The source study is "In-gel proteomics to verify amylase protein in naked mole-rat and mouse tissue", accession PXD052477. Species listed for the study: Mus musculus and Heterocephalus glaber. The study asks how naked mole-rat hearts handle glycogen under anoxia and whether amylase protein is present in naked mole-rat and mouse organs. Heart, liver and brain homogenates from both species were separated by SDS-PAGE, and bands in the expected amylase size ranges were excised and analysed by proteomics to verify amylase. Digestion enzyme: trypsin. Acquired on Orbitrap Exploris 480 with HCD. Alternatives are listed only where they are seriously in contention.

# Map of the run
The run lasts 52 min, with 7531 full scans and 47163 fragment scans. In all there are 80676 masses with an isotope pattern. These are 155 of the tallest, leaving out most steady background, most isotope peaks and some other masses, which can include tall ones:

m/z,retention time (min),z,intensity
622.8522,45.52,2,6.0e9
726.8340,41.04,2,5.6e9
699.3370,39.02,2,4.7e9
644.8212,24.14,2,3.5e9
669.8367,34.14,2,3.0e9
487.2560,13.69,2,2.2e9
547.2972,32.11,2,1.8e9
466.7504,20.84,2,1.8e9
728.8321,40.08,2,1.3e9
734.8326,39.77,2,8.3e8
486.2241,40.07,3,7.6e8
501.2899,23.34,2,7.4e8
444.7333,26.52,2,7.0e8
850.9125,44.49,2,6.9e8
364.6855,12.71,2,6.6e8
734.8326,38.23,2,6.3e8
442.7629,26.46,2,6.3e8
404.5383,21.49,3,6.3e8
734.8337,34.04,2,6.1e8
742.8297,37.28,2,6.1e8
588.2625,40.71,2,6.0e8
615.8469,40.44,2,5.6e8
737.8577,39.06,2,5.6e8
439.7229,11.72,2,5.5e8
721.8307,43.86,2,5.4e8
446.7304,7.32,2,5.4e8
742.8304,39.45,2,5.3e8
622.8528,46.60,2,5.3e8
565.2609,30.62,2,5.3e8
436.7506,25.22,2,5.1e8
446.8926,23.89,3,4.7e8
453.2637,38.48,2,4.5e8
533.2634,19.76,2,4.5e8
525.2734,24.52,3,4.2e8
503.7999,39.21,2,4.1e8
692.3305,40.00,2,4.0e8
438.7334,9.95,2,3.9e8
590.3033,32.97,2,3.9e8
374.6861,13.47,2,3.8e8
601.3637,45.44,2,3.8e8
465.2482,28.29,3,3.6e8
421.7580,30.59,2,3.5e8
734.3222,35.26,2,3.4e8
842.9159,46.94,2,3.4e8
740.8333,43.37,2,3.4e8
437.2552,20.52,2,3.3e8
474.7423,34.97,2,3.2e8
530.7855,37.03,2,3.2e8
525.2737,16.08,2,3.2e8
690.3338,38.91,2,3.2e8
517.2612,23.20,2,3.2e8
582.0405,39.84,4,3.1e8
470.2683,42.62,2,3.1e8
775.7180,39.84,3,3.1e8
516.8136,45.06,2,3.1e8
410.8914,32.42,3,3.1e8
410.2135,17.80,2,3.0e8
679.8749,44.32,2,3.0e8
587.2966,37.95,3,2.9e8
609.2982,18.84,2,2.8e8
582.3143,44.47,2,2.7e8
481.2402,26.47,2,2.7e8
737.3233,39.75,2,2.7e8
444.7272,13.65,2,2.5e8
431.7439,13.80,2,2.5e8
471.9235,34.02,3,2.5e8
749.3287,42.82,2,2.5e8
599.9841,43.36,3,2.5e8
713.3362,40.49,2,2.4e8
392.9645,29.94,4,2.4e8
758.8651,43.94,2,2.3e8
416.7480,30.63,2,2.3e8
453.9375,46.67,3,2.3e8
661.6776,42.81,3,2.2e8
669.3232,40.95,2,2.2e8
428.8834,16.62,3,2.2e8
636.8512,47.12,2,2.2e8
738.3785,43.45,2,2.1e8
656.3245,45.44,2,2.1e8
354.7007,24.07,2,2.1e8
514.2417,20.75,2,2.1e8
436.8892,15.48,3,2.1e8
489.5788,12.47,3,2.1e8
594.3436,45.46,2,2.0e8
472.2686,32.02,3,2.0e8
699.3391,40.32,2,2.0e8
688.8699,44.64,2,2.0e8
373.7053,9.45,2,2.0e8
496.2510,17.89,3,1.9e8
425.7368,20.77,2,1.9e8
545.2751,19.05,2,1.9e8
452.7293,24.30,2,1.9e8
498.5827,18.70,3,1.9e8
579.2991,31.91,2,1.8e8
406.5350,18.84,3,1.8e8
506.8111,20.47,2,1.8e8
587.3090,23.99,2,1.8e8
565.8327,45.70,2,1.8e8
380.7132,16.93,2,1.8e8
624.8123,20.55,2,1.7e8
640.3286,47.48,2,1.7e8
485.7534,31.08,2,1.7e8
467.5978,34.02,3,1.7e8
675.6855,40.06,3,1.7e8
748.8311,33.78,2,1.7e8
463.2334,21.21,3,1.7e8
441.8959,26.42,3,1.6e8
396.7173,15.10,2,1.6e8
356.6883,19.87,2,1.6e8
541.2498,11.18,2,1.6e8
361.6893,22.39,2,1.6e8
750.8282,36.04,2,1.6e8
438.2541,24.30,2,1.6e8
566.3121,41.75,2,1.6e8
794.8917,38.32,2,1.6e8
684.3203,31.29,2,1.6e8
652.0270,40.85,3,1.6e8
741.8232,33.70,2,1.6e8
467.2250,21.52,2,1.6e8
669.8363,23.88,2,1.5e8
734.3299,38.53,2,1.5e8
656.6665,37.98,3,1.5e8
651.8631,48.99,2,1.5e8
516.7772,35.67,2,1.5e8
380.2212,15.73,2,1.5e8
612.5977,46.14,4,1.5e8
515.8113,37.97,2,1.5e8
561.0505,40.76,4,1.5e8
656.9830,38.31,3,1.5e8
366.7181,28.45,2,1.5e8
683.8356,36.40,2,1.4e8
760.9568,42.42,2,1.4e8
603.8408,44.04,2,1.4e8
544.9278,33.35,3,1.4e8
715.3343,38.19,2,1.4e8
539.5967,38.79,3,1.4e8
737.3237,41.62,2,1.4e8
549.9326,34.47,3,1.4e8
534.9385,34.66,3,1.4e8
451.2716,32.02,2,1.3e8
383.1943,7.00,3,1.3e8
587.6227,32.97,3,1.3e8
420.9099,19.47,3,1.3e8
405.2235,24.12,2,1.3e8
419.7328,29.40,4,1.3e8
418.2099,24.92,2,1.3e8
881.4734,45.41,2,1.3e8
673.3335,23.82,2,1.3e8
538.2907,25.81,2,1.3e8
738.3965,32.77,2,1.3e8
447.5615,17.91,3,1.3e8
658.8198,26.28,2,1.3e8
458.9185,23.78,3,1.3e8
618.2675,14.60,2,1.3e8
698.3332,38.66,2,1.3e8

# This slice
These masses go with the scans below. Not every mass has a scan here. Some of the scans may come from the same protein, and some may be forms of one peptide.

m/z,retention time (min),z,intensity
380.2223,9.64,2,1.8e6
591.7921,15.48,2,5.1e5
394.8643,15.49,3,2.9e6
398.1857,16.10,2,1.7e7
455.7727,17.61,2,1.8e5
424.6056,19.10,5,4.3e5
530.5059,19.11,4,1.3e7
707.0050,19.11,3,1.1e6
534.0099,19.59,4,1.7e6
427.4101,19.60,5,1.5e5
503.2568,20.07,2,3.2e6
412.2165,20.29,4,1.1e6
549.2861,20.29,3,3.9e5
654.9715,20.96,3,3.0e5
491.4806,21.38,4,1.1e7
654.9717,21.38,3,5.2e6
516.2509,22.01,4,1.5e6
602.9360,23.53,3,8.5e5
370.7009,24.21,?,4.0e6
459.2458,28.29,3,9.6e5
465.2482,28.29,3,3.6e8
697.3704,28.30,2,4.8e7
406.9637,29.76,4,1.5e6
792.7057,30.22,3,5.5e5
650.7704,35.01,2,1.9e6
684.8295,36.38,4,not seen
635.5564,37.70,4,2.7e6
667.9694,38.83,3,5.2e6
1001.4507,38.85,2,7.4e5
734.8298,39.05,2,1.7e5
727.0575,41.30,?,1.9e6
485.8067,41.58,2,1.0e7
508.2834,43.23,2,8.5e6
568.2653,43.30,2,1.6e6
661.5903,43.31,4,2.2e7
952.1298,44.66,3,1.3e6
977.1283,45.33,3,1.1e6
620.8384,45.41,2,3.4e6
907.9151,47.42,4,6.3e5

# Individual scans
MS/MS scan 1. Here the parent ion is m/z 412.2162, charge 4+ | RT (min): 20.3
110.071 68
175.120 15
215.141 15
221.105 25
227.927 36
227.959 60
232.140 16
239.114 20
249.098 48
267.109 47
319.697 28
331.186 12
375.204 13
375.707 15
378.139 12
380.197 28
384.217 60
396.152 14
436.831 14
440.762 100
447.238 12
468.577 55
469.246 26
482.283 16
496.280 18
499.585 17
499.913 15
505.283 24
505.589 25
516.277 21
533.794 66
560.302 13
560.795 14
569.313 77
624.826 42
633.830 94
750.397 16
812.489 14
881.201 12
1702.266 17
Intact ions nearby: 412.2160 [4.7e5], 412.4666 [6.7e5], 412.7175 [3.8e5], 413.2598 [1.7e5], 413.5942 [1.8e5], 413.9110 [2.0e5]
Fragment annotation: y1 (175.120); y2 (232.140); y4 (482.283); y5²⁺ (319.697); y6²⁺ (384.217); y7²⁺ (440.762); y8²⁺ (505.283); y9²⁺ (533.794); y10²⁺ (569.313); y11²⁺ (633.830); y12³⁺ (468.577); b3 (380.197); y6-NH3 (750.397); y6-NH3²⁺ (375.707); y8-H2O²⁺ (496.280); y10-H2O²⁺ (560.302); y10-NH3²⁺ (560.795); y11-H2O²⁺ (624.826); a2 (215.141); internal EH-CO (239.114); internal EH-H2O (249.098); internal EH (267.109); internal EHE (396.152); immonium H (110.071)
First choice: LEHEAGEIERLHGR (confident)
From: 17beta-estradiol 17-dehydrogenase (LOC110347267, A0AAX6SCH5, Heterocephalus glaber)

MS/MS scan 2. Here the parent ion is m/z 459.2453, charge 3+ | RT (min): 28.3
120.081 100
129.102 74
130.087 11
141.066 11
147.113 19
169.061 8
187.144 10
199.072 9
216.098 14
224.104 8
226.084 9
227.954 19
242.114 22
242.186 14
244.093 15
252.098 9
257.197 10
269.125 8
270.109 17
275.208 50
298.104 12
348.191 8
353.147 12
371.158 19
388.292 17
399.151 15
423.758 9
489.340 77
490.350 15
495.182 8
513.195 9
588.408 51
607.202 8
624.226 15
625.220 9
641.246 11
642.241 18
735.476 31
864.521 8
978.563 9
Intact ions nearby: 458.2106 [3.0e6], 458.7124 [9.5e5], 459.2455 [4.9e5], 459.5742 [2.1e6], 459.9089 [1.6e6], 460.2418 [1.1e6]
Fragment annotation: y1 (147.113); y2 (275.208); y3 (388.292); y4 (489.340); y5 (588.408); y6 (735.476); y7 (864.521); y8 (978.563); b2 (216.098); y1-H2O (129.102); y1-NH3 (130.087); y2-H2O (257.197); y7-H2O²⁺ (423.758); b2-NH3 (199.072); b3-H2O (269.125); b3-NH3 (270.109); b5-NH3 (495.182); b6-NH3 (624.226); internal E(-18.01)N (226.084); internal IK (242.186); internal NE (244.093); internal FVT (348.191); immonium F (120.081)
First choice: TNAE(-18.01)NEFVTIKK (likely)
From: Keratin, type II cytoskeletal 1 (KRT1, P04264, Homo sapiens) (or a close relative), a common contaminant, if the peptide is right

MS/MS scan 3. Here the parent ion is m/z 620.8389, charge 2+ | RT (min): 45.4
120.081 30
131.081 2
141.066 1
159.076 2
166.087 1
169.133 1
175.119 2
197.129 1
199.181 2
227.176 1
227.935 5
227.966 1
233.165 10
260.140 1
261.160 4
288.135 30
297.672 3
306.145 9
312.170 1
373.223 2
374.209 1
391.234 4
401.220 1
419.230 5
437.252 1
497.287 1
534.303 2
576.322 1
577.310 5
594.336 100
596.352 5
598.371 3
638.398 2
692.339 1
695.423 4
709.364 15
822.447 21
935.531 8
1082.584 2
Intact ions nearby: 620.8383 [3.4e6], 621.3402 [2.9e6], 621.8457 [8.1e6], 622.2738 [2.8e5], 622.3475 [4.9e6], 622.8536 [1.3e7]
Fragment annotation: y6 (822.447); y7 (935.531); b2 (159.076); b3 (306.145); b4 (419.230); b2-H2O (141.066); b3-H2O (288.135); b4-H2O (401.220); a2 (131.081); a4 (391.234); immonium F (120.081)
First choice: GTFLSNKW(+31.99)KK (unlikely)
From: Interactor protein for cytohesin exchange factors 1 (Ipcef1, Q5DU31, Mus musculus), if the peptide is right

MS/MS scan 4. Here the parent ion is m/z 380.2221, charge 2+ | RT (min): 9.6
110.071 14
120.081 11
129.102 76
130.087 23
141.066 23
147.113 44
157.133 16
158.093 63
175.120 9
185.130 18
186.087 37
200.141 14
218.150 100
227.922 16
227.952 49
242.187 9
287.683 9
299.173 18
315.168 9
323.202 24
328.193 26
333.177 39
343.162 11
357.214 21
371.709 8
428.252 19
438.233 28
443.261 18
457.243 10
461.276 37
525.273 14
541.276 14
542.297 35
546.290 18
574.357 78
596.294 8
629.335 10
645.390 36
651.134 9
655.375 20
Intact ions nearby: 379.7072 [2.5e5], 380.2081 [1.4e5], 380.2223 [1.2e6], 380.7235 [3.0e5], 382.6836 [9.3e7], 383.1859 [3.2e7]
Fragment annotation: y1 (147.113); y2 (218.150); y3 (333.177); y4 (461.276); y5 (574.357); y5²⁺ (287.683); y6 (645.390); y6²⁺ (323.202); b2 (186.087); b3 (299.173); b5 (542.297); y1-H2O (129.102); y1-NH3 (130.087); y2-H2O (200.141); y3-H2O (315.168); y4-H2O (443.261); b5-NH3 (525.273); a2 (158.093); prec-NH3²⁺ (371.709); internal AL-CO (157.133); internal AL (185.130); internal LK (242.187); internal LKD (357.214); internal ALKD (428.252)
First choice: NALKDAK (confident)
From: Keratin, type II cytoskeletal 1 (KRT1, P04264, Homo sapiens) (or a close relative), a common contaminant

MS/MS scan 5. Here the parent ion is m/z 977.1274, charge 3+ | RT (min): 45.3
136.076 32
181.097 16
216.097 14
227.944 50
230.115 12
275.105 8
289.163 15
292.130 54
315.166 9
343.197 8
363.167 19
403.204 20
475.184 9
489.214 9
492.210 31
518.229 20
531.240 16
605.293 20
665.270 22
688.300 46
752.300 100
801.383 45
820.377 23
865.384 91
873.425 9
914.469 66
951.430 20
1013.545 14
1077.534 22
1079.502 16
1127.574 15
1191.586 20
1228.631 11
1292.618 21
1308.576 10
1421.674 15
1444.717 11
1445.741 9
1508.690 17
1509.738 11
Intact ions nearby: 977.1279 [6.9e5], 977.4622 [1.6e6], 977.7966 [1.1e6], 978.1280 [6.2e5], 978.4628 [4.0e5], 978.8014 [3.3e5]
Fragment annotation: y2 (289.163); y3 (403.204); y4 (518.229); y5 (665.270); y6 (752.300); y7 (865.384); y9 (1077.534); y10 (1191.586); y11 (1292.618); b2 (292.130); b3 (363.167); b4 (492.210); b5 (605.293); b7 (820.377); b8 (951.430); b9 (1079.502); b11 (1308.576); b12 (1421.674); b13 (1508.690); y6-CH4SO (688.300); y7-CH4SO (801.383); y8-CH4SO (914.469); y9-CH4SO (1013.545); y10-CH4SO (1127.574); y11-CH4SO (1228.631); b2-NH3 (275.105); b4-NH3 (475.184); internal SQ (216.097); internal QT (230.115); internal TNV (315.166); internal TQI (343.197); internal QMQT (489.214); immonium Y (136.076)
First choice: YQAELSQMQTQISETNVILSM(+15.99)DNNR (confident)
From: Keratin, type II cytoskeletal 1 (KRT1, P04264, Homo sapiens) (or a close relative), a common contaminant

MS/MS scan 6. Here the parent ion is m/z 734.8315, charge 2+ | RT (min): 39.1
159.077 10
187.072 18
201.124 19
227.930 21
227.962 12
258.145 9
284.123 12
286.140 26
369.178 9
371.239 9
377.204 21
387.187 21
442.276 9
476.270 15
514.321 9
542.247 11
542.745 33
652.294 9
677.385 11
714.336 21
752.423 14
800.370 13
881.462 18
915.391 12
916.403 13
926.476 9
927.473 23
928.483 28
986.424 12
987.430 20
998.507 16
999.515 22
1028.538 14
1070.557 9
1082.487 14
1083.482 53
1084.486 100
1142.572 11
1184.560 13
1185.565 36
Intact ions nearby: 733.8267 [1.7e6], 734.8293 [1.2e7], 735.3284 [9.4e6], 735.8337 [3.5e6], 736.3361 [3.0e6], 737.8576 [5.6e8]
Fragment annotation: no assignments
First choice: no reliable match

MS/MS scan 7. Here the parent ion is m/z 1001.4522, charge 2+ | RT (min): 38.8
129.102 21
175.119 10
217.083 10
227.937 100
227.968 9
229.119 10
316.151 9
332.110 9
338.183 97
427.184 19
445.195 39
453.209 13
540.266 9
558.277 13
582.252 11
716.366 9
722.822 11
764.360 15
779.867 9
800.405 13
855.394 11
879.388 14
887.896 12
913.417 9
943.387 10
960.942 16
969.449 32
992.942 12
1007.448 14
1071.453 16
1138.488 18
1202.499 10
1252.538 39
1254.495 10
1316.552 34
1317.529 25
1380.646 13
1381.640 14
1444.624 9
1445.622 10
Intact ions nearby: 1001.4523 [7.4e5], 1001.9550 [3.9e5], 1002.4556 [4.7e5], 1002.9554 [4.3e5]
Fragment annotation: y1 (175.119); y2 (338.183); y3 (453.209); y4 (582.252); y7 (943.387); y8 (1071.453); y9 (1202.499); y11 (1444.624); y11²⁺ (722.822); b2 (229.119); b3 (316.151); b4 (445.195); b5 (558.277); y6-CH4SO (764.360); y7-CH4SO (879.388); y8-CH4SO (1007.448); y9-CH4SO (1138.488); y10-CH4SO (1252.538); b4-H2O (427.184); b5-H2O (540.266); prec-CH4SO²⁺ (969.449); prec-NH3²⁺ (992.942); internal SE (217.083); internal DSE (332.110); y11 M+1 (1445.622)
First choice: LDSELKNMQDM(+15.99)VEDYR (confident)
From: Keratin, type II cytoskeletal 1 (KRT1, P04264, Homo sapiens) (or a close relative), a common contaminant

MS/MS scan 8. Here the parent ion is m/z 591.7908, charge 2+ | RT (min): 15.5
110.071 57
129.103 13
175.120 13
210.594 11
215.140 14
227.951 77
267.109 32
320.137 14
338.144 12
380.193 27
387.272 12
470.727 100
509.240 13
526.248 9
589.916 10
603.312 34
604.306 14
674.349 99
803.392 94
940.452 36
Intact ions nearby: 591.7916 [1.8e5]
Fragment annotation: y1 (175.120); y5 (603.312); y6 (674.349); y7 (803.392); y8 (940.452); y8²⁺ (470.727); b3 (380.193); b4 (509.240); y9-H2O²⁺ (526.248); a2 (215.140); internal EH (267.109); immonium H (110.071)
First choice: LEHEAGEIER (confident)
From: 17beta-estradiol 17-dehydrogenase (LOC110347267, A0AAX6SCH5, Heterocephalus glaber)

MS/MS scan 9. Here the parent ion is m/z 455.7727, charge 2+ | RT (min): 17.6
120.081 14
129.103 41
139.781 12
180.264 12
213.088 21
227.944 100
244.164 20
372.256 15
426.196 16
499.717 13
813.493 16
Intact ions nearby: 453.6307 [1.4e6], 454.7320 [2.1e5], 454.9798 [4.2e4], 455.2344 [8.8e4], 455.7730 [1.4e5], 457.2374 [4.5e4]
Fragment annotation: y2 (244.164); y3 (372.256); y7 (813.493); b2 (213.088); b4 (426.196); y1-H2O (129.103)
First choice: PDVNIKPK (confident)
From: Arylacetamide deacetylase (LOC101706048, G5C109, Heterocephalus glaber)

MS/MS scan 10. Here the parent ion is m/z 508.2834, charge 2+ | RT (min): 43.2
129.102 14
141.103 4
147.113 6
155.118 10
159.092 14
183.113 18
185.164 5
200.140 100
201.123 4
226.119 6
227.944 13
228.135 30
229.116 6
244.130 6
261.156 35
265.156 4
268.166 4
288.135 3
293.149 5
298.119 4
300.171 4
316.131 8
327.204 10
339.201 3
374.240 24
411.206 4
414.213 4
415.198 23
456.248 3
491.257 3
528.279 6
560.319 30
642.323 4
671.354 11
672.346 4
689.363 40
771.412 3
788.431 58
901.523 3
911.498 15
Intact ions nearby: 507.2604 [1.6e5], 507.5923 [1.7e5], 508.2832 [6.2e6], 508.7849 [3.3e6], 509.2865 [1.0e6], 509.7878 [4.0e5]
Fragment annotation: y1 (147.113); y2 (261.156); y3 (374.240); y4 (560.319); y5 (689.363); y6 (788.431); y7 (901.523); b2 (228.135); b3 (327.204); b4 (456.248); b5 (642.323); y1-H2O (129.102); y2-NH3 (244.130); y5-H2O (671.354); a2 (200.140); internal VE-CO (201.123); internal VE (229.116); internal EW-CO (288.135); internal EW-H2O (298.119); internal WL (300.171); internal EW (316.131); internal WLN (414.213); internal VEW (415.198); internal LVEW (528.279); immonium W (159.092)
First choice: NLVEWLNK (confident)
From: Carboxymethylenebutenolidase homolog (Cmbl, G5B709, Heterocephalus glaber)

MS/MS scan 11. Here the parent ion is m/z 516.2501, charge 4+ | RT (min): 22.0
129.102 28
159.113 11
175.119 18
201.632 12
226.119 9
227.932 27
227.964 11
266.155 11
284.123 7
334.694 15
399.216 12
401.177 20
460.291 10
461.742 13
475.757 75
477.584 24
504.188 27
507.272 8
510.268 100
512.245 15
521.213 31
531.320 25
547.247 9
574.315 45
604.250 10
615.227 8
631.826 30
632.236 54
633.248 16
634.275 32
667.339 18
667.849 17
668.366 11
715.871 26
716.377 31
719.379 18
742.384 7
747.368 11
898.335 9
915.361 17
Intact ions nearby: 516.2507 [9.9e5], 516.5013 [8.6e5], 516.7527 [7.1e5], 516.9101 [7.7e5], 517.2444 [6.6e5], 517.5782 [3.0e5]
Fragment annotation: y1 (175.119); y3²⁺ (201.632); y4²⁺ (266.155); y7²⁺ (461.742); y8²⁺ (510.268); y9²⁺ (574.315); y10²⁺ (631.826); y11²⁺ (667.339); y12²⁺ (715.871); y12³⁺ (477.584); b3 (401.177); b4 (504.188); b5 (632.236); b8 (915.361); y6-NH3 (742.384); b5-NH3 (615.227); b8-NH3 (898.335); a5 (604.250); internal QP (226.119); internal PAD (284.123); y12²⁺ M+1 (716.377)
First choice: REDCQPADKPYIDEARR (confident)
From: Carboxymethylenebutenolidase homolog (Cmbl, G5B709, Heterocephalus glaber)

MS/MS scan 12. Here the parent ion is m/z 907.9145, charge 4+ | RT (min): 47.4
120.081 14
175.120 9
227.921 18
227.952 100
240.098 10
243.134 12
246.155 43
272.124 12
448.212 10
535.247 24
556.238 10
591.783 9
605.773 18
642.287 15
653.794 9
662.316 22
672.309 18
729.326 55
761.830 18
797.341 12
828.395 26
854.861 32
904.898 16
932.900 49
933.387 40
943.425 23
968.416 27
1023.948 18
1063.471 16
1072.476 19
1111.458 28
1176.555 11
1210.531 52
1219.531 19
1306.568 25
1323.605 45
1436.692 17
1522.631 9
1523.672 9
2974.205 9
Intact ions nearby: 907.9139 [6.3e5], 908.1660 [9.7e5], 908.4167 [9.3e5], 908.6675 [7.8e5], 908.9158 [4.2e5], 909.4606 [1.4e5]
Fragment annotation: y1 (175.120); y2 (246.155); y4 (448.212); y5 (535.247); y6 (672.309); y7 (729.326); y8 (828.395); y9 (943.425); y10 (1072.476); y11 (1219.531); y12 (1306.568); y12²⁺ (653.794); y14 (1522.631); y14²⁺ (761.830); y15²⁺ (797.341); y16²⁺ (854.861); y18²⁺ (932.900); y19²⁺ (968.416); b5 (642.287); b10 (1111.458); b10²⁺ (556.238); b11 (1210.531); b11²⁺ (605.773); b12 (1323.605); b12²⁺ (662.316); b13 (1436.692); y20-NH3²⁺ (1023.948); internal LE (243.134); internal GVD (272.124); immonium F (120.081)
First choice: FLDEHPGGEEVLLEQAGVDASESFEDVGHSSDAR (confident)
From: Cytochrome b5 type B (LOC101712938, A0A0A7HV40, Heterocephalus glaber)

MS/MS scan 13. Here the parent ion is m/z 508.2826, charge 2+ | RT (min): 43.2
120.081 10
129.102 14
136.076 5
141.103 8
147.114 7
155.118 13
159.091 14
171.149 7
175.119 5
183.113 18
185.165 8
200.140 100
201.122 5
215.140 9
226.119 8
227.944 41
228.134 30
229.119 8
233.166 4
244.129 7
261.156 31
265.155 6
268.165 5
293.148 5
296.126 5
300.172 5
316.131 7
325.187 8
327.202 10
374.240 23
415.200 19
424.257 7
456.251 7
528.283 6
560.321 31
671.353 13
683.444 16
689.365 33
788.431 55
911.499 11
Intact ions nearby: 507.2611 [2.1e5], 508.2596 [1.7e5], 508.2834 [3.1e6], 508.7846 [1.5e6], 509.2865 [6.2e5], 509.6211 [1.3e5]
Same precursor as scan 10 and at about the same time. Recurring here: that scan's b3, b4, y1, y2, y3, y4, y5 and y6.
Fragment annotation: y1 (147.114); y2 (261.156); y3 (374.240); y4 (560.321); y5 (689.365); y6 (788.431); b2 (228.134); b3 (327.202); b4 (456.251); y1-H2O (129.102); y2-NH3 (244.129); y5-H2O (671.353); a2 (200.140); internal VE-CO (201.122); internal VE (229.119); internal WL (300.172); internal EW (316.131); internal VEW (415.200); internal LVEW (528.283); immonium W (159.091)
First choice: NLVEWLNK (confident)
From: Carboxymethylenebutenolidase homolog (Cmbl, G5B709, Heterocephalus glaber)

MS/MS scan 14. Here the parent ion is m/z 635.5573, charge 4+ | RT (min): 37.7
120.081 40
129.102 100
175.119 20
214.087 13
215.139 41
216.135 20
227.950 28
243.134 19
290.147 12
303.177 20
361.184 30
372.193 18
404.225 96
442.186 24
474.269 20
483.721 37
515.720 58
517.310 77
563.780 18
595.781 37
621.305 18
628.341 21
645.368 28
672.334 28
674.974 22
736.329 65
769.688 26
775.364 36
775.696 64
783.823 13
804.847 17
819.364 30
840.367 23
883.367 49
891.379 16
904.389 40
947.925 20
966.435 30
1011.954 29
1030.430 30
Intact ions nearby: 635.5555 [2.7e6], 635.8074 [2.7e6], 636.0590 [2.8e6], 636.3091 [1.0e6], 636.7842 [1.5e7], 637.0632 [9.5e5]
Fragment annotation: y1 (175.119); y3 (303.177); y4 (404.225); y5 (517.310); y6 (645.368); y20³⁺ (775.364); b2 (216.135); b15²⁺ (891.379); b16²⁺ (947.925); b17²⁺ (1011.954); b17³⁺ (674.974); y6-NH3 (628.341); y20³⁺ M+1 (775.696)
First choice: SKAEAESLYQSKYEELQITAGR with a calcium ion in place of two protons (+37.947 Da); the site is not settled (possible)
From: Keratin, type II cytoskeletal 1 (KRT1, P04264, Homo sapiens) (or a close relative), a common contaminant, if the peptide is right

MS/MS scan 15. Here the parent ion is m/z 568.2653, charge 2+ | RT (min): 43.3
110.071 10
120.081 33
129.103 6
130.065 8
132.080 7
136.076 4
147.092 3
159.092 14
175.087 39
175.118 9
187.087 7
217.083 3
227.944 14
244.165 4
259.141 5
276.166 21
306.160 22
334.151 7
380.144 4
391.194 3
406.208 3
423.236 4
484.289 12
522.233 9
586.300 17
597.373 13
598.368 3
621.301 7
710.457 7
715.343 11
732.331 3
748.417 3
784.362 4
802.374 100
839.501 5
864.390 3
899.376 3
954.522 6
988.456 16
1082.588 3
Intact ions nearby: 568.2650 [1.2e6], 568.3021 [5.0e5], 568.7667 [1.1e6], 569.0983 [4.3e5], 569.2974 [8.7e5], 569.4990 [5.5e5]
Fragment annotation: y1 (175.118); y2 (276.166); y3 (423.236); y4 (586.300); y5 (715.343); y6 (802.374); y7 (988.456); b2 (334.151); y2-NH3 (259.141); y3-NH3 (406.208); y6-H2O (784.362); a2 (306.160); internal SE (217.083); internal SEY (380.144); immonium F (120.081); immonium Y (136.076); immonium W (159.092)
First choice: FWSEYFTR (confident)
From: Arylacetamide deacetylase (LOC101706048, G5C109, Heterocephalus glaber)

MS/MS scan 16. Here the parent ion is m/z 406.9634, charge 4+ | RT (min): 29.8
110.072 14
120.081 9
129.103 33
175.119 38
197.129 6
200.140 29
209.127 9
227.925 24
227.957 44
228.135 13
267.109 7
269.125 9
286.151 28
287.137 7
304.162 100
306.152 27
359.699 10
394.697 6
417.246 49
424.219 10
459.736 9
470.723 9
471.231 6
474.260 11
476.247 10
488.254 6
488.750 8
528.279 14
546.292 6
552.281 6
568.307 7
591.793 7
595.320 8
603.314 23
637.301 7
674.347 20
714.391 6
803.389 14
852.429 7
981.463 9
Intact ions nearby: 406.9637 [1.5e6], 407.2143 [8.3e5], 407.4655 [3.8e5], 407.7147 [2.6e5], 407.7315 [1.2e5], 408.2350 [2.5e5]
Compared with scan 8, the neutral mass is about 442.26 Da heavier. Shared peaks include scan 8's y1, y5, y6, y7 and y8²⁺.
Fragment annotation: y1 (175.119); y2 (304.162); y3 (417.246); y3²⁺ (209.127); y4 (546.292); y5 (603.314); y6 (674.347); y7 (803.389); y8²⁺ (470.723); y10²⁺ (591.793); b2 (228.135); b8²⁺ (476.247); y2-H2O (286.151); y2-NH3 (287.137); y4-H2O (528.279); a2 (200.140); internal EH (267.109); immonium H (110.072)
First choice: NLSKLEHEAGEIER (confident)
From: 17beta-estradiol 17-dehydrogenase (LOC110347267, A0AAX6SCH5, Heterocephalus glaber)

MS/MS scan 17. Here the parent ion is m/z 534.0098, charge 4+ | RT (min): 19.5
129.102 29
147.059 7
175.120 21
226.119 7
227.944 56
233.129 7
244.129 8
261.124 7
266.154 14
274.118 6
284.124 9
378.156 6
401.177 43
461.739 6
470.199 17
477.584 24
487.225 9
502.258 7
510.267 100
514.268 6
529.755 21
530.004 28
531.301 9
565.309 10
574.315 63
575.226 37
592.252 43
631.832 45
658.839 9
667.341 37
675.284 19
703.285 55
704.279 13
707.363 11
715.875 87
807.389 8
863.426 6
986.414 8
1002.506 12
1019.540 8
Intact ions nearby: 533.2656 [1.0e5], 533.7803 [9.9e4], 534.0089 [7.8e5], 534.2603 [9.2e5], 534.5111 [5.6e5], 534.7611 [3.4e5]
Relative to scan 11, the neutral mass is about 71.04 Da heavier. The peaks in common include scan 11's y4²⁺, y7²⁺, y8²⁺, y9²⁺, y10²⁺, y11²⁺, y12²⁺ and y12³⁺. Shifted by that mass: scan 11's b4 to 575.226, b5 to 703.285, b8 to 986.414.
Fragment annotation: y1 (175.120); y4 (531.301); y4²⁺ (266.154); y7²⁺ (461.739); y8 (1019.540); y8²⁺ (510.267); y9²⁺ (574.315); y10²⁺ (631.832); y11²⁺ (667.341); y12²⁺ (715.875); y12³⁺ (477.584); b3 (401.177); b4 (575.226); b5 (703.285); b8 (986.414); y4-NH3 (514.268); y8-NH3 (1002.506); y9-H2O²⁺ (565.309); y11-NH3²⁺ (658.839); y12-NH3²⁺ (707.363); prec-NH3⁴⁺ (529.755); internal QP (226.119); internal PY-CO (233.129); internal DK (244.129); internal PY (261.124); internal PAD (284.124); prec-NH3⁴⁺ M+1 (530.004)
First choice: REDC(+71.04)QPADKPYIDEARR (probable)
From: Carboxymethylenebutenolidase homolog (Cmbl, G5B709, Heterocephalus glaber)

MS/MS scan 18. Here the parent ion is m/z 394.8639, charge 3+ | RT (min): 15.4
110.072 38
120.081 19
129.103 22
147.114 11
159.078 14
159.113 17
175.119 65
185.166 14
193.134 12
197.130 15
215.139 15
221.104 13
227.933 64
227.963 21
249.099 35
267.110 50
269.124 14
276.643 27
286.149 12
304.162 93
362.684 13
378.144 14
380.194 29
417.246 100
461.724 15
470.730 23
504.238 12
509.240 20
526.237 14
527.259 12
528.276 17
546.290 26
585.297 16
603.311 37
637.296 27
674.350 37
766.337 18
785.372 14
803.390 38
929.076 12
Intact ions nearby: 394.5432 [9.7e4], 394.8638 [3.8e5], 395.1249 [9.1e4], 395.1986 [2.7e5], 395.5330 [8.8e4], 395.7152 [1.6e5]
Same neutral mass as scan 8, in a different charge state and at about the same time. Recurring here: scan 8's b3, b4, y1, y5, y6, y7 and y8²⁺.
Fragment annotation: y1 (175.119); y2 (304.162); y3 (417.246); y4 (546.290); y5 (603.311); y6 (674.350); y7 (803.390); y8²⁺ (470.730); b3 (380.194); b4 (509.240); b6 (637.296); b7 (766.337); y2-H2O (286.149); y4-H2O (528.276); y5-H2O (585.297); y8-H2O²⁺ (461.724); a2 (215.139); internal EH-H2O (249.099); internal EH (267.110); immonium H (110.072)
First choice: LEHEAGEIER (confident)
From: 17beta-estradiol 17-dehydrogenase (LOC110347267, A0AAX6SCH5, Heterocephalus glaber)

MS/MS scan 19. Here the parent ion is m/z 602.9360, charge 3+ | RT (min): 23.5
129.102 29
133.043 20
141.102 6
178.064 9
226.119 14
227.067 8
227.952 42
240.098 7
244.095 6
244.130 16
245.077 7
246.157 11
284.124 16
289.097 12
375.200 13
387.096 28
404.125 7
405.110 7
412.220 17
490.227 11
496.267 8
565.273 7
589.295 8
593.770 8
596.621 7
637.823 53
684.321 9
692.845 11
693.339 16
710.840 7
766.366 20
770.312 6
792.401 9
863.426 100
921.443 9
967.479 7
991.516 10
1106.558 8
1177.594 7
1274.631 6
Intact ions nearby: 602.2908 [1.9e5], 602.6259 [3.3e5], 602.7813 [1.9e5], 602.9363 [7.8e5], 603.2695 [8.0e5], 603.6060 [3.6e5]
Fragment annotation: y2 (246.157); y3 (375.200); y4 (490.227); y6 (766.366); y7 (863.426); y8 (991.516); y8²⁺ (496.267); y9 (1106.558); y10 (1177.594); y10²⁺ (589.295); y11 (1274.631); y11²⁺ (637.823); b2 (245.077); b3 (405.110); y12-H2O²⁺ (692.845); y12-NH3²⁺ (693.339); b2-H2O (227.067); b3-H2O (387.096); internal QP (226.119); internal DK (244.130); internal PAD (284.124); internal C(+57.02)Q (289.097); internal DC(+57.02)Q (404.125); internal PADK (412.220); immonium C(cam) (133.043)
First choice: EDC(+57.02)QPADKPYIDEAR (confident)
From: Carboxymethylenebutenolidase homolog (Cmbl, G5B709, Heterocephalus glaber)

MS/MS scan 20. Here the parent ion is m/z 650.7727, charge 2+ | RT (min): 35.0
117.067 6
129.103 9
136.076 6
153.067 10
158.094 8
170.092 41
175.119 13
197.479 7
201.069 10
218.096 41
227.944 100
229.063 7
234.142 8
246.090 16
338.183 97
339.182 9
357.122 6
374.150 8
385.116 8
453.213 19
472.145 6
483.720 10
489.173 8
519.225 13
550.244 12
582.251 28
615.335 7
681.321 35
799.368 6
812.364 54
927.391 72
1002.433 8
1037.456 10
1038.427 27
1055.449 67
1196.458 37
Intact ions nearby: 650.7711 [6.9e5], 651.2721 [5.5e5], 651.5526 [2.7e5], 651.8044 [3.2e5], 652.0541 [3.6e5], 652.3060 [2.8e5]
Compared with scan 7, the neutral mass is about 701.36 Da lighter. Recurring here: that scan's y1, y2, y3 and y4.
Fragment annotation: y1 (175.119); y2 (338.183); y3 (453.213); y4 (582.251); y5 (681.321); y6 (812.364); y7 (927.391); y8 (1055.449); b2 (246.090); b3 (374.150); b4 (489.173); y1-NH3 (158.094); y8-NH3 (1038.427); y8-H2O²⁺ (519.225); b2-NH3 (229.063); b3-NH3 (357.122); b4-NH3 (472.145); a2 (218.096); immonium Y (136.076)
First choice: NMQDMVEDYR (confident)
From: Keratin, type II cytoskeletal 1 (KRT1, P04264, Homo sapiens) (or a close relative), a common contaminant

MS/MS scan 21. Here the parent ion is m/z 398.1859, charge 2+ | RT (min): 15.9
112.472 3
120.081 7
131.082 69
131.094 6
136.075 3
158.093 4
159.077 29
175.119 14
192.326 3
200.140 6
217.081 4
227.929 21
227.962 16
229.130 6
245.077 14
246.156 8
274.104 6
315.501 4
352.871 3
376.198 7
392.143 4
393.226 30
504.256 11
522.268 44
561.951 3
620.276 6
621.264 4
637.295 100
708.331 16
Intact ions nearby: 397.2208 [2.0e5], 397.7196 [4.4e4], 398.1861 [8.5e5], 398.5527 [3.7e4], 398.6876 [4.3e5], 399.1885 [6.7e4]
Fragment annotation: y1 (175.119); y2 (246.156); y3 (393.226); y4 (522.268); y5 (637.295); y6 (708.331); b2 (159.077); b3 (274.104); y1-NH3 (158.093); y2-NH3 (229.130); y3-NH3 (376.198); y4-H2O (504.256); a2 (131.082); internal DE-CO (217.081); internal DE (245.077); internal DEF (392.143); immonium F (120.081)
First choice: SADEFAR (confident)
From: 17beta-estradiol 17-dehydrogenase (LOC110347267, A0AAX6SCH5, Heterocephalus glaber)

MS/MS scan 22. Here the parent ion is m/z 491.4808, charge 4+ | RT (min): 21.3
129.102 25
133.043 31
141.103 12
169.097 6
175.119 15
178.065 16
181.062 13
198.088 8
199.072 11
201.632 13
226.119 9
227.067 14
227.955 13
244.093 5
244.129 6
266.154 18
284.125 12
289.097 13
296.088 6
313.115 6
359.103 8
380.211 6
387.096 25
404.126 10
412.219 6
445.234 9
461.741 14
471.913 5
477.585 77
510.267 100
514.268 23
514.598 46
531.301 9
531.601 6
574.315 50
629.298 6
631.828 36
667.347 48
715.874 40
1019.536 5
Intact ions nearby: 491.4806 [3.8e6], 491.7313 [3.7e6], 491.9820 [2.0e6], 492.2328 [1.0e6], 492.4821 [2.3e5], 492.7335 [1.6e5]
Against scan 11, the neutral mass is about 99.08 Da lighter. The peaks in common include that scan's y4²⁺, y7²⁺, y8²⁺, y9²⁺, y10²⁺, y11²⁺, y12²⁺ and y12³⁺.
Fragment annotation: y1 (175.119); y3²⁺ (201.632); y4 (531.301); y4²⁺ (266.154); y6²⁺ (380.211); y7²⁺ (461.741); y8 (1019.536); y8²⁺ (510.267); y9²⁺ (574.315); y10²⁺ (631.828); y11²⁺ (667.347); y11³⁺ (445.234); y12²⁺ (715.874); y12³⁺ (477.585); y5-NH3 (629.298); b2-H2O (227.067); b3-H2O (387.096); internal PA-CO (141.103); internal PA (169.097); internal QP (226.119); internal DK (244.129); internal PAD (284.125); internal C(+57.02)Q (289.097); internal DC(+57.02)Q (404.126); internal PADK (412.219); immonium C(cam) (133.043)
First choice: EDC(+57.02)QPADKPYIDEARR (confident)
From: Carboxymethylenebutenolidase homolog (Cmbl, G5B709, Heterocephalus glaber)

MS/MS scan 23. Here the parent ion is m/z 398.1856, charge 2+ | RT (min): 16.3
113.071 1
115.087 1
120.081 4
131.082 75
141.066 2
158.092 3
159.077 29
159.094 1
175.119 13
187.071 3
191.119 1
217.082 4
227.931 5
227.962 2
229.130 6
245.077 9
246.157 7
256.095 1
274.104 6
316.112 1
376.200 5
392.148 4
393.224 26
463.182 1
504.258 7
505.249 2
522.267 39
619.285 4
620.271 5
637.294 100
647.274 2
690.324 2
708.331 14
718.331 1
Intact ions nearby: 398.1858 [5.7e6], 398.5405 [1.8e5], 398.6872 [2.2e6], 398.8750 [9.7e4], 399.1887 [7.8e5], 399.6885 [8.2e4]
The same precursor as scan 21 and at about the same time. The peaks in common include that scan's b2, b3, y1, y2, y3, y4, y5 and y6.
Fragment annotation: y1 (175.119); y2 (246.157); y3 (393.224); y4 (522.267); y5 (637.294); y6 (708.331); b2 (159.077); b3 (274.104); y1-NH3 (158.092); y2-NH3 (229.130); y3-NH3 (376.200); y4-H2O (504.258); y5-H2O (619.285); y5-NH3 (620.271); y6-H2O (690.324); b2-H2O (141.066); b3-H2O (256.095); a2 (131.082); internal AD (187.071); internal DE-CO (217.082); internal DE (245.077); internal ADE (316.112); internal DEF (392.148); internal ADEF (463.182); immonium F (120.081)
First choice: SADEFAR (confident)
From: 17beta-estradiol 17-dehydrogenase (LOC110347267, A0AAX6SCH5, Heterocephalus glaber)

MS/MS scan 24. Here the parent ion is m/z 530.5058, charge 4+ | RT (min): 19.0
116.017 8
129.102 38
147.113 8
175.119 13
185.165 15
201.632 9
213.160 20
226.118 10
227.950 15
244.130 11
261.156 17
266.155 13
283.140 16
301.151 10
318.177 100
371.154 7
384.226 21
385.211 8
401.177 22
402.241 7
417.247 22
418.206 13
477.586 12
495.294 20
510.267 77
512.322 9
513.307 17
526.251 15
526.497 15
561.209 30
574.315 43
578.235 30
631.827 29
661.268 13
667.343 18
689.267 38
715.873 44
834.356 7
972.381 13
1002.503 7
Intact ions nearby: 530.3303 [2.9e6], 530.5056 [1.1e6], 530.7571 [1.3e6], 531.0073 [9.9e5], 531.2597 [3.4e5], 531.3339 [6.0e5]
Against scan 11, the neutral mass is about 57.02 Da heavier. The peaks in common include that scan's y3²⁺, y4²⁺, y8²⁺, y9²⁺, y10²⁺, y11²⁺, y12²⁺ and y12³⁺. Shifted by that mass: that scan's b4 to 561.209, b5 to 689.267, b8 to 972.381.
Fragment annotation: y1 (175.119); y3²⁺ (201.632); y4²⁺ (266.155); y8²⁺ (510.267); y9²⁺ (574.315); y10²⁺ (631.827); y11²⁺ (667.343); y12²⁺ (715.873); y12³⁺ (477.586); b3 (401.177); b4 (561.209); b5 (689.267); b8 (972.381); y8-NH3 (1002.503); a5 (661.268); prec-NH3⁴⁺ (526.251); internal QP (226.118); internal DK (244.130); prec-NH3⁴⁺ M+1 (526.497)
First choice: REDC(+57.02)QPADKPYIDEARR (confident)
From: Carboxymethylenebutenolidase homolog (Cmbl, G5B709, Heterocephalus glaber)

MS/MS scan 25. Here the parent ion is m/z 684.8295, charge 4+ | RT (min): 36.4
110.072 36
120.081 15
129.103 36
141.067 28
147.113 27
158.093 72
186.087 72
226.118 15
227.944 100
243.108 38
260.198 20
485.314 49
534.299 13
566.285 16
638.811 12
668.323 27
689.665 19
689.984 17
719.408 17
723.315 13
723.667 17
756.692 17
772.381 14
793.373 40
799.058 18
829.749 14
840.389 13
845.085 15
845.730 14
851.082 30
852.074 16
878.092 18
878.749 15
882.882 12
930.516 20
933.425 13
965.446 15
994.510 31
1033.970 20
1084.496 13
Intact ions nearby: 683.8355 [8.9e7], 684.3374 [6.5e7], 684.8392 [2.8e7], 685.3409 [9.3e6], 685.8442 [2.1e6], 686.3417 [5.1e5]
Fragment annotation: y1 (147.113); y2 (260.198); y4 (485.314); y6 (719.408); y9 (994.510); y10²⁺ (566.285); y12²⁺ (668.323); y17²⁺ (965.446); y18²⁺ (1033.970); y18³⁺ (689.665); y19²⁺ (1084.496); y21³⁺ (799.058); y23³⁺ (851.082); b2 (186.087); b3 (243.108); y1-H2O (129.103); a2 (158.093); internal PQ (226.118); immonium H (110.072); immonium F (120.081)
First choice: NAGVQVTHNHVEDGFHGAM(+15.99)SFPQLK (confident)
From: Arylacetamide deacetylase (LOC101706048, G5C109, Heterocephalus glaber)

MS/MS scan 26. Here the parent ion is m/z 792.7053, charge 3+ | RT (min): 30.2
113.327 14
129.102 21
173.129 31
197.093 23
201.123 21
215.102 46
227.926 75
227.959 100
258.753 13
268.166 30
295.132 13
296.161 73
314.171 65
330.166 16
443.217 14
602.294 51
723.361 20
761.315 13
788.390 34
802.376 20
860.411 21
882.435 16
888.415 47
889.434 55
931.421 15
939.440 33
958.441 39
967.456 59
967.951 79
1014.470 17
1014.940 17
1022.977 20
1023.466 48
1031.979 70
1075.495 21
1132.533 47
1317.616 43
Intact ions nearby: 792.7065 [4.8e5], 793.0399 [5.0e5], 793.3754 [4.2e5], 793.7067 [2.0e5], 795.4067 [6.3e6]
Fragment annotation: y4 (602.294); y6 (788.390); y7 (889.434); y9 (1075.495); y10 (1132.533); y12 (1317.616); y13²⁺ (723.361); y17²⁺ (888.415); y19²⁺ (967.456); y20²⁺ (1031.979); b2 (215.102); b3 (314.171); b4 (443.217); y19-H2O²⁺ (958.441); y20-H2O²⁺ (1022.977); y20-NH3²⁺ (1023.466); b2-H2O (197.093); b3-H2O (296.161); internal TV-CO (173.129); internal TV (201.123); internal TVE (330.166); y19²⁺ M+1 (967.951)
First choice: (+42.01)-ATVEGTGSGEKGQGGETSVTYYR (confident)
From: Cytochrome b5 type B (LOC101712938, A0A0A7HV40, Heterocephalus glaber)

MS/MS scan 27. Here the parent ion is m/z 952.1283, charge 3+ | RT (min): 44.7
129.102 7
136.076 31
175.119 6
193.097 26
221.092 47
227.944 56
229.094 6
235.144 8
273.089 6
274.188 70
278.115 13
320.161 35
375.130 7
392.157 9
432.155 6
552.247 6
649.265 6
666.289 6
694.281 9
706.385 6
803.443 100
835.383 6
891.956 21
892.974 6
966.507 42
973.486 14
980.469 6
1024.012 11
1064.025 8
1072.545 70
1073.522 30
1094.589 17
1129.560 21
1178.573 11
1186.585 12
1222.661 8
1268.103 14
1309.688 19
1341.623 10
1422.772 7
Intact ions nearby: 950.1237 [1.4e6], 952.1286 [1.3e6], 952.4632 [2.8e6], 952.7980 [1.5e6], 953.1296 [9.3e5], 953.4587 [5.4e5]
Fragment annotation: y1 (175.119); y2 (274.188); y6 (706.385); y7 (803.443); y8 (966.507); y9 (1094.589); y10 (1222.661); y11 (1309.688); y12 (1422.772); y16²⁺ (891.956); y17²⁺ (973.486); y18²⁺ (1024.012); y19²⁺ (1072.545); y20²⁺ (1129.560); y21²⁺ (1186.585); y22²⁺ (1268.103); b2 (221.092); b3 (320.161); y19-NH3²⁺ (1064.025); b6-NH3 (694.281); a2 (193.097); internal NN (229.094); internal YN (278.115); internal YNN (392.157); immonium Y (136.076)
First choice: GYVYNNPTYGSSELSQKYPGFLDVR (confident)
From: Arylacetamide deacetylase (LOC101706048, G5C109, Heterocephalus glaber)

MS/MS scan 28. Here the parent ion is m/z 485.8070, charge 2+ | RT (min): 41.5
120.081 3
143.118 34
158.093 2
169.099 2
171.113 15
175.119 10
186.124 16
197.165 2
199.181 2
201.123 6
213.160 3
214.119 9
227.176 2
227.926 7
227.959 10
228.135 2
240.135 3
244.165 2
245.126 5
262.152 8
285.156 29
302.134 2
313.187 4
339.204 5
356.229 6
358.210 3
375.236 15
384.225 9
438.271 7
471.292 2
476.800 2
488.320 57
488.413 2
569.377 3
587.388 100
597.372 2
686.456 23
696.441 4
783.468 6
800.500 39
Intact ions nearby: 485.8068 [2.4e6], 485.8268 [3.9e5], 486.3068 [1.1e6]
Fragment annotation: y1 (175.119); y2 (262.152); y3 (375.236); y4 (488.320); y5 (587.388); y6 (686.456); y7 (800.500); b2 (171.113); b3 (285.156); b4 (384.225); y1-NH3 (158.093); y2-NH3 (245.126); y3-NH3 (358.210); y4-NH3 (471.292); y5-H2O (569.377); y7-NH3 (783.468); a2 (143.118); a4 (356.229); prec-H2O²⁺ (476.800); internal NV-CO (186.124); internal LI-CO (199.181); internal IS (201.123); internal VL (213.160); internal NV (214.119); internal LI (227.176); internal LN (228.135); internal NVV (313.187)
First choice: GLNVVLISR (confident)
From: 17beta-estradiol 17-dehydrogenase (LOC110347267, A0AAX6SCH5, Heterocephalus glaber)

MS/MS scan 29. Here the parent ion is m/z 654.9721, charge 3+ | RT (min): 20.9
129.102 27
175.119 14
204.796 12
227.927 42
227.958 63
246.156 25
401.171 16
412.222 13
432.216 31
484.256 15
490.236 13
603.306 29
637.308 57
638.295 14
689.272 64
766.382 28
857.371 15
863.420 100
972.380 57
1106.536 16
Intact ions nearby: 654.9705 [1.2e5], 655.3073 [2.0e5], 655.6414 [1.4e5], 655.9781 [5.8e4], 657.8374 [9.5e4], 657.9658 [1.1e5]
Against scan 24, the neutral mass is about 156.10 Da lighter. The peaks in common include scan 24's b3, b5, b8 and y1. Shifted by that mass, divided by the ion's charge: that scan's y8²⁺ to 432.216 (y7²⁺ here).
Fragment annotation: y1 (175.119); y2 (246.156); y5 (603.306); y6 (766.382); y7 (863.420); y7²⁺ (432.216); y9 (1106.536); b3 (401.171); b5 (689.272); b7 (857.371); b8 (972.380)
First choice: REDC(+57.02)QPADKPYIDEAR (confident)
From: Carboxymethylenebutenolidase homolog (Cmbl, G5B709, Heterocephalus glaber)

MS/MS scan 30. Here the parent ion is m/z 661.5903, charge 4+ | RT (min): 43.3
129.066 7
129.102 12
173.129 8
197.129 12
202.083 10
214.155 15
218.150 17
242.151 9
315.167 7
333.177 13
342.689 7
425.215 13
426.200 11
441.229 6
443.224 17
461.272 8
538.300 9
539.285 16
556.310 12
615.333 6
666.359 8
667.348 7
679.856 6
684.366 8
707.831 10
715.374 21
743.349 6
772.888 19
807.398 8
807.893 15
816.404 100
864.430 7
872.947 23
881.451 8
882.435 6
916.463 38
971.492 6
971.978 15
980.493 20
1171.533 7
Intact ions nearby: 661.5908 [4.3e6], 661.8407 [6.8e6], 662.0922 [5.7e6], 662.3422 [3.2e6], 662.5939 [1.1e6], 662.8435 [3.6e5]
Relative to scan 4, the neutral mass is about 1883.90 Da heavier. Recurring here: scan 4's y2, y3 and y4.
Fragment annotation: y2 (218.150); y3 (333.177); y4 (461.272); y11²⁺ (615.333); y12²⁺ (679.856); y13²⁺ (715.374); y14²⁺ (772.888); y15²⁺ (816.404); y16²⁺ (872.947); y17²⁺ (916.463); y18²⁺ (980.493); b2 (242.151); b4 (443.224); b5 (556.310); b6 (684.366); y1-H2O (129.102); y3-H2O (315.167); y15-H2O²⁺ (807.398); y15-NH3²⁺ (807.893); y16-NH3²⁺ (864.430); y18-H2O²⁺ (971.492); y18-NH3²⁺ (971.978); b4-H2O (425.215); b4-NH3 (426.200); b5-H2O (538.300); b5-NH3 (539.285); b6-H2O (666.359); b6-NH3 (667.348); b8-H2O (881.451); b8-NH3 (882.435); a2 (214.155); internal SN (202.083)
First choice: QISNLQQSISDAEQRGENALKDAK (confident)
From: Keratin, type II cytoskeletal 1 (KRT1, P04264, Homo sapiens) (or a close relative), a common contaminant

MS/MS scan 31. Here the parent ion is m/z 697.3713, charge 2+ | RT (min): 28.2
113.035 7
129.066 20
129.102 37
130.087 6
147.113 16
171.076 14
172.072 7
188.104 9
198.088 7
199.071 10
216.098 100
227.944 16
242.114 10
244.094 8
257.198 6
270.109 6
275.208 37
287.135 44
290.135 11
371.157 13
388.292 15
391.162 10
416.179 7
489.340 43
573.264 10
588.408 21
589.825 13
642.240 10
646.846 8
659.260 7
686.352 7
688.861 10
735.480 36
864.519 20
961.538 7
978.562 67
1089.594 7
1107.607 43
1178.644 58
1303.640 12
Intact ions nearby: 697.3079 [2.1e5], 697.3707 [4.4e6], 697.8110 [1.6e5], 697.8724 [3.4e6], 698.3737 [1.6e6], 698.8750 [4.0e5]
Fragment annotation: y1 (147.113); y2 (275.208); y3 (388.292); y4 (489.340); y5 (588.408); y6 (735.480); y7 (864.519); y8 (978.562); y9 (1107.607); y10 (1178.644); y10²⁺ (589.825); y11²⁺ (646.846); b2 (216.098); b3 (287.135); b4 (416.179); b6 (659.260); y1-H2O (129.102); y1-NH3 (130.087); y2-H2O (257.198); y8-NH3 (961.538); y9-H2O (1089.594); b2-H2O (198.088); b2-NH3 (199.071); b3-NH3 (270.109); b6-NH3 (642.240); a2 (188.104); prec-NH3²⁺ (688.861); internal EN (244.094); internal NEF (391.162)
First choice: TNAENEFVTIKK (confident)
From: Keratin, type II cytoskeletal 1 (KRT1, P04264, Homo sapiens) (or a close relative), a common contaminant

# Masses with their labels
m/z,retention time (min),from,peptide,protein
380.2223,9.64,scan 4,NALKDAK,"KRT1 of Homo sapiens (or a close relative), a contaminant"
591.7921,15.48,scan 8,LEHEAGEIER,17beta-estradiol 17-dehydrogenase (A0AAX6SCH5)
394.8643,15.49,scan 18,LEHEAGEIER,17beta-estradiol 17-dehydrogenase (A0AAX6SCH5)
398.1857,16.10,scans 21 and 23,SADEFAR,17beta-estradiol 17-dehydrogenase (A0AAX6SCH5)
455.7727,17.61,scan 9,PDVNIKPK,Arylacetamide deacetylase (G5C109)
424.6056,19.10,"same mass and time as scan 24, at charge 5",REDC(+57.02)QPADKPYIDEARR,Cmbl
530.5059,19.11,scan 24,REDC(+57.02)QPADKPYIDEARR,Cmbl
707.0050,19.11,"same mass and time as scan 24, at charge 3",REDC(+57.02)QPADKPYIDEARR,Cmbl
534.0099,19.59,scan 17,REDC(+71.04)QPADKPYIDEARR,Cmbl
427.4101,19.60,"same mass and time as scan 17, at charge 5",REDC(+71.04)QPADKPYIDEARR,Cmbl
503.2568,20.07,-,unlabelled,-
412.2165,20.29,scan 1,LEHEAGEIERLHGR,17beta-estradiol 17-dehydrogenase (A0AAX6SCH5)
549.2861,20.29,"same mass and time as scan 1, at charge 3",LEHEAGEIERLHGR,17beta-estradiol 17-dehydrogenase (A0AAX6SCH5)
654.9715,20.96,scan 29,REDC(+57.02)QPADKPYIDEAR,Cmbl
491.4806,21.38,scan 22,EDC(+57.02)QPADKPYIDEARR,Cmbl
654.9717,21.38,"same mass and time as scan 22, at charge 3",EDC(+57.02)QPADKPYIDEARR,Cmbl
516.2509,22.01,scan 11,REDCQPADKPYIDEARR,Cmbl
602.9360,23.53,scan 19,EDC(+57.02)QPADKPYIDEAR,Cmbl
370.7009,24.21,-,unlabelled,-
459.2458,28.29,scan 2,TNAE(-18.01)NEFVTIKK (uncertain),"KRT1 of Homo sapiens (or a close relative), a contaminant, if the peptide is right"
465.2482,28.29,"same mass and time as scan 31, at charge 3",TNAENEFVTIKK,"KRT1 of Homo sapiens (or a close relative), a contaminant"
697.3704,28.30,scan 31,TNAENEFVTIKK,"KRT1 of Homo sapiens (or a close relative), a contaminant"
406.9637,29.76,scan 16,NLSKLEHEAGEIER,17beta-estradiol 17-dehydrogenase (A0AAX6SCH5)
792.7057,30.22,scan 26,(+42.01)-ATVEGTGSGEKGQGGETSVTYYR,Cytochrome b5 type B (A0A0A7HV40)
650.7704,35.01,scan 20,NMQDMVEDYR,"KRT1 of Homo sapiens (or a close relative), a contaminant"
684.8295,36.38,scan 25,NAGVQVTHNHVEDGFHGAM(+15.99)SFPQLK,Arylacetamide deacetylase (G5C109)
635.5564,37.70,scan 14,SKAEAESLYQSKYEELQITAGR with a calcium ion in place of two protons (+37.947 Da) (unlocalised) (only a guess),"KRT1 of Homo sapiens (or a close relative), a contaminant, if the peptide is right"
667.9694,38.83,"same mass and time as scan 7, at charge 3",LDSELKNMQDM(+15.99)VEDYR,"KRT1 of Homo sapiens (or a close relative), a contaminant"
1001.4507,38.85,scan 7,LDSELKNMQDM(+15.99)VEDYR,"KRT1 of Homo sapiens (or a close relative), a contaminant"
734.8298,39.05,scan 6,unlabelled,-
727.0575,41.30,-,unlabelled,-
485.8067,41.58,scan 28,GLNVVLISR,17beta-estradiol 17-dehydrogenase (A0AAX6SCH5)
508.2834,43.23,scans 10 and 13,NLVEWLNK,Cmbl
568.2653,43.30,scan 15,FWSEYFTR,Arylacetamide deacetylase (G5C109)
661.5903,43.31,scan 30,QISNLQQSISDAEQRGENALKDAK,"KRT1 of Homo sapiens (or a close relative), a contaminant"
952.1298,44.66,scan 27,GYVYNNPTYGSSELSQKYPGFLDVR,Arylacetamide deacetylase (G5C109)
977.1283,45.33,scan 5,YQAELSQMQTQISETNVILSM(+15.99)DNNR,"KRT1 of Homo sapiens (or a close relative), a contaminant"
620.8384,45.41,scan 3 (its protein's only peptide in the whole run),GTFLSNKW(+31.99)KK (only a guess),"Ipcef1, if the peptide is right (rests on one peptide)"
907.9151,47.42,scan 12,FLDEHPGGEEVLLEQAGVDASESFEDVGHSSDAR,Cytochrome b5 type B (A0A0A7HV40)

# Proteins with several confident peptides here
- Scans 1, 8, 16, 18, 21, 23 and 28: 5 peptides of 17beta-estradiol 17-dehydrogenase (LOC110347267, A0AAX6SCH5, Heterocephalus glaber). These scans cover residues 112-138 and 272-278 of its 310 residues.
- Scans 4, 5, 7, 20, 30 and 31: 6 peptides of Keratin, type II cytoskeletal 1 (KRT1, P04264, Homo sapiens), a common contaminant. These scans cover residues 252-267, 278-289, 319-343 and 418-441 of its 644 residues. Scans 2 and 14 may belong here too.
- Scans 9, 15, 25 and 27: 4 peptides of Arylacetamide deacetylase (LOC101706048, G5C109, Heterocephalus glaber). These scans cover residues 206-213, 249-256, 294-318 and 358-382 of its 399 residues.
- Scans 10, 11, 13, 17, 19, 22, 24 and 29: 5 peptides of Carboxymethylenebutenolidase homolog (Cmbl, G5B709, Heterocephalus glaber). These scans cover residues 219-243 of its 245 residues.
- Scans 12 and 26: 2 peptides of Cytochrome b5 type B (LOC101712938, A0A0A7HV40, Heterocephalus glaber). These scans cover residues 2-24 and 51-84 of its 146 residues.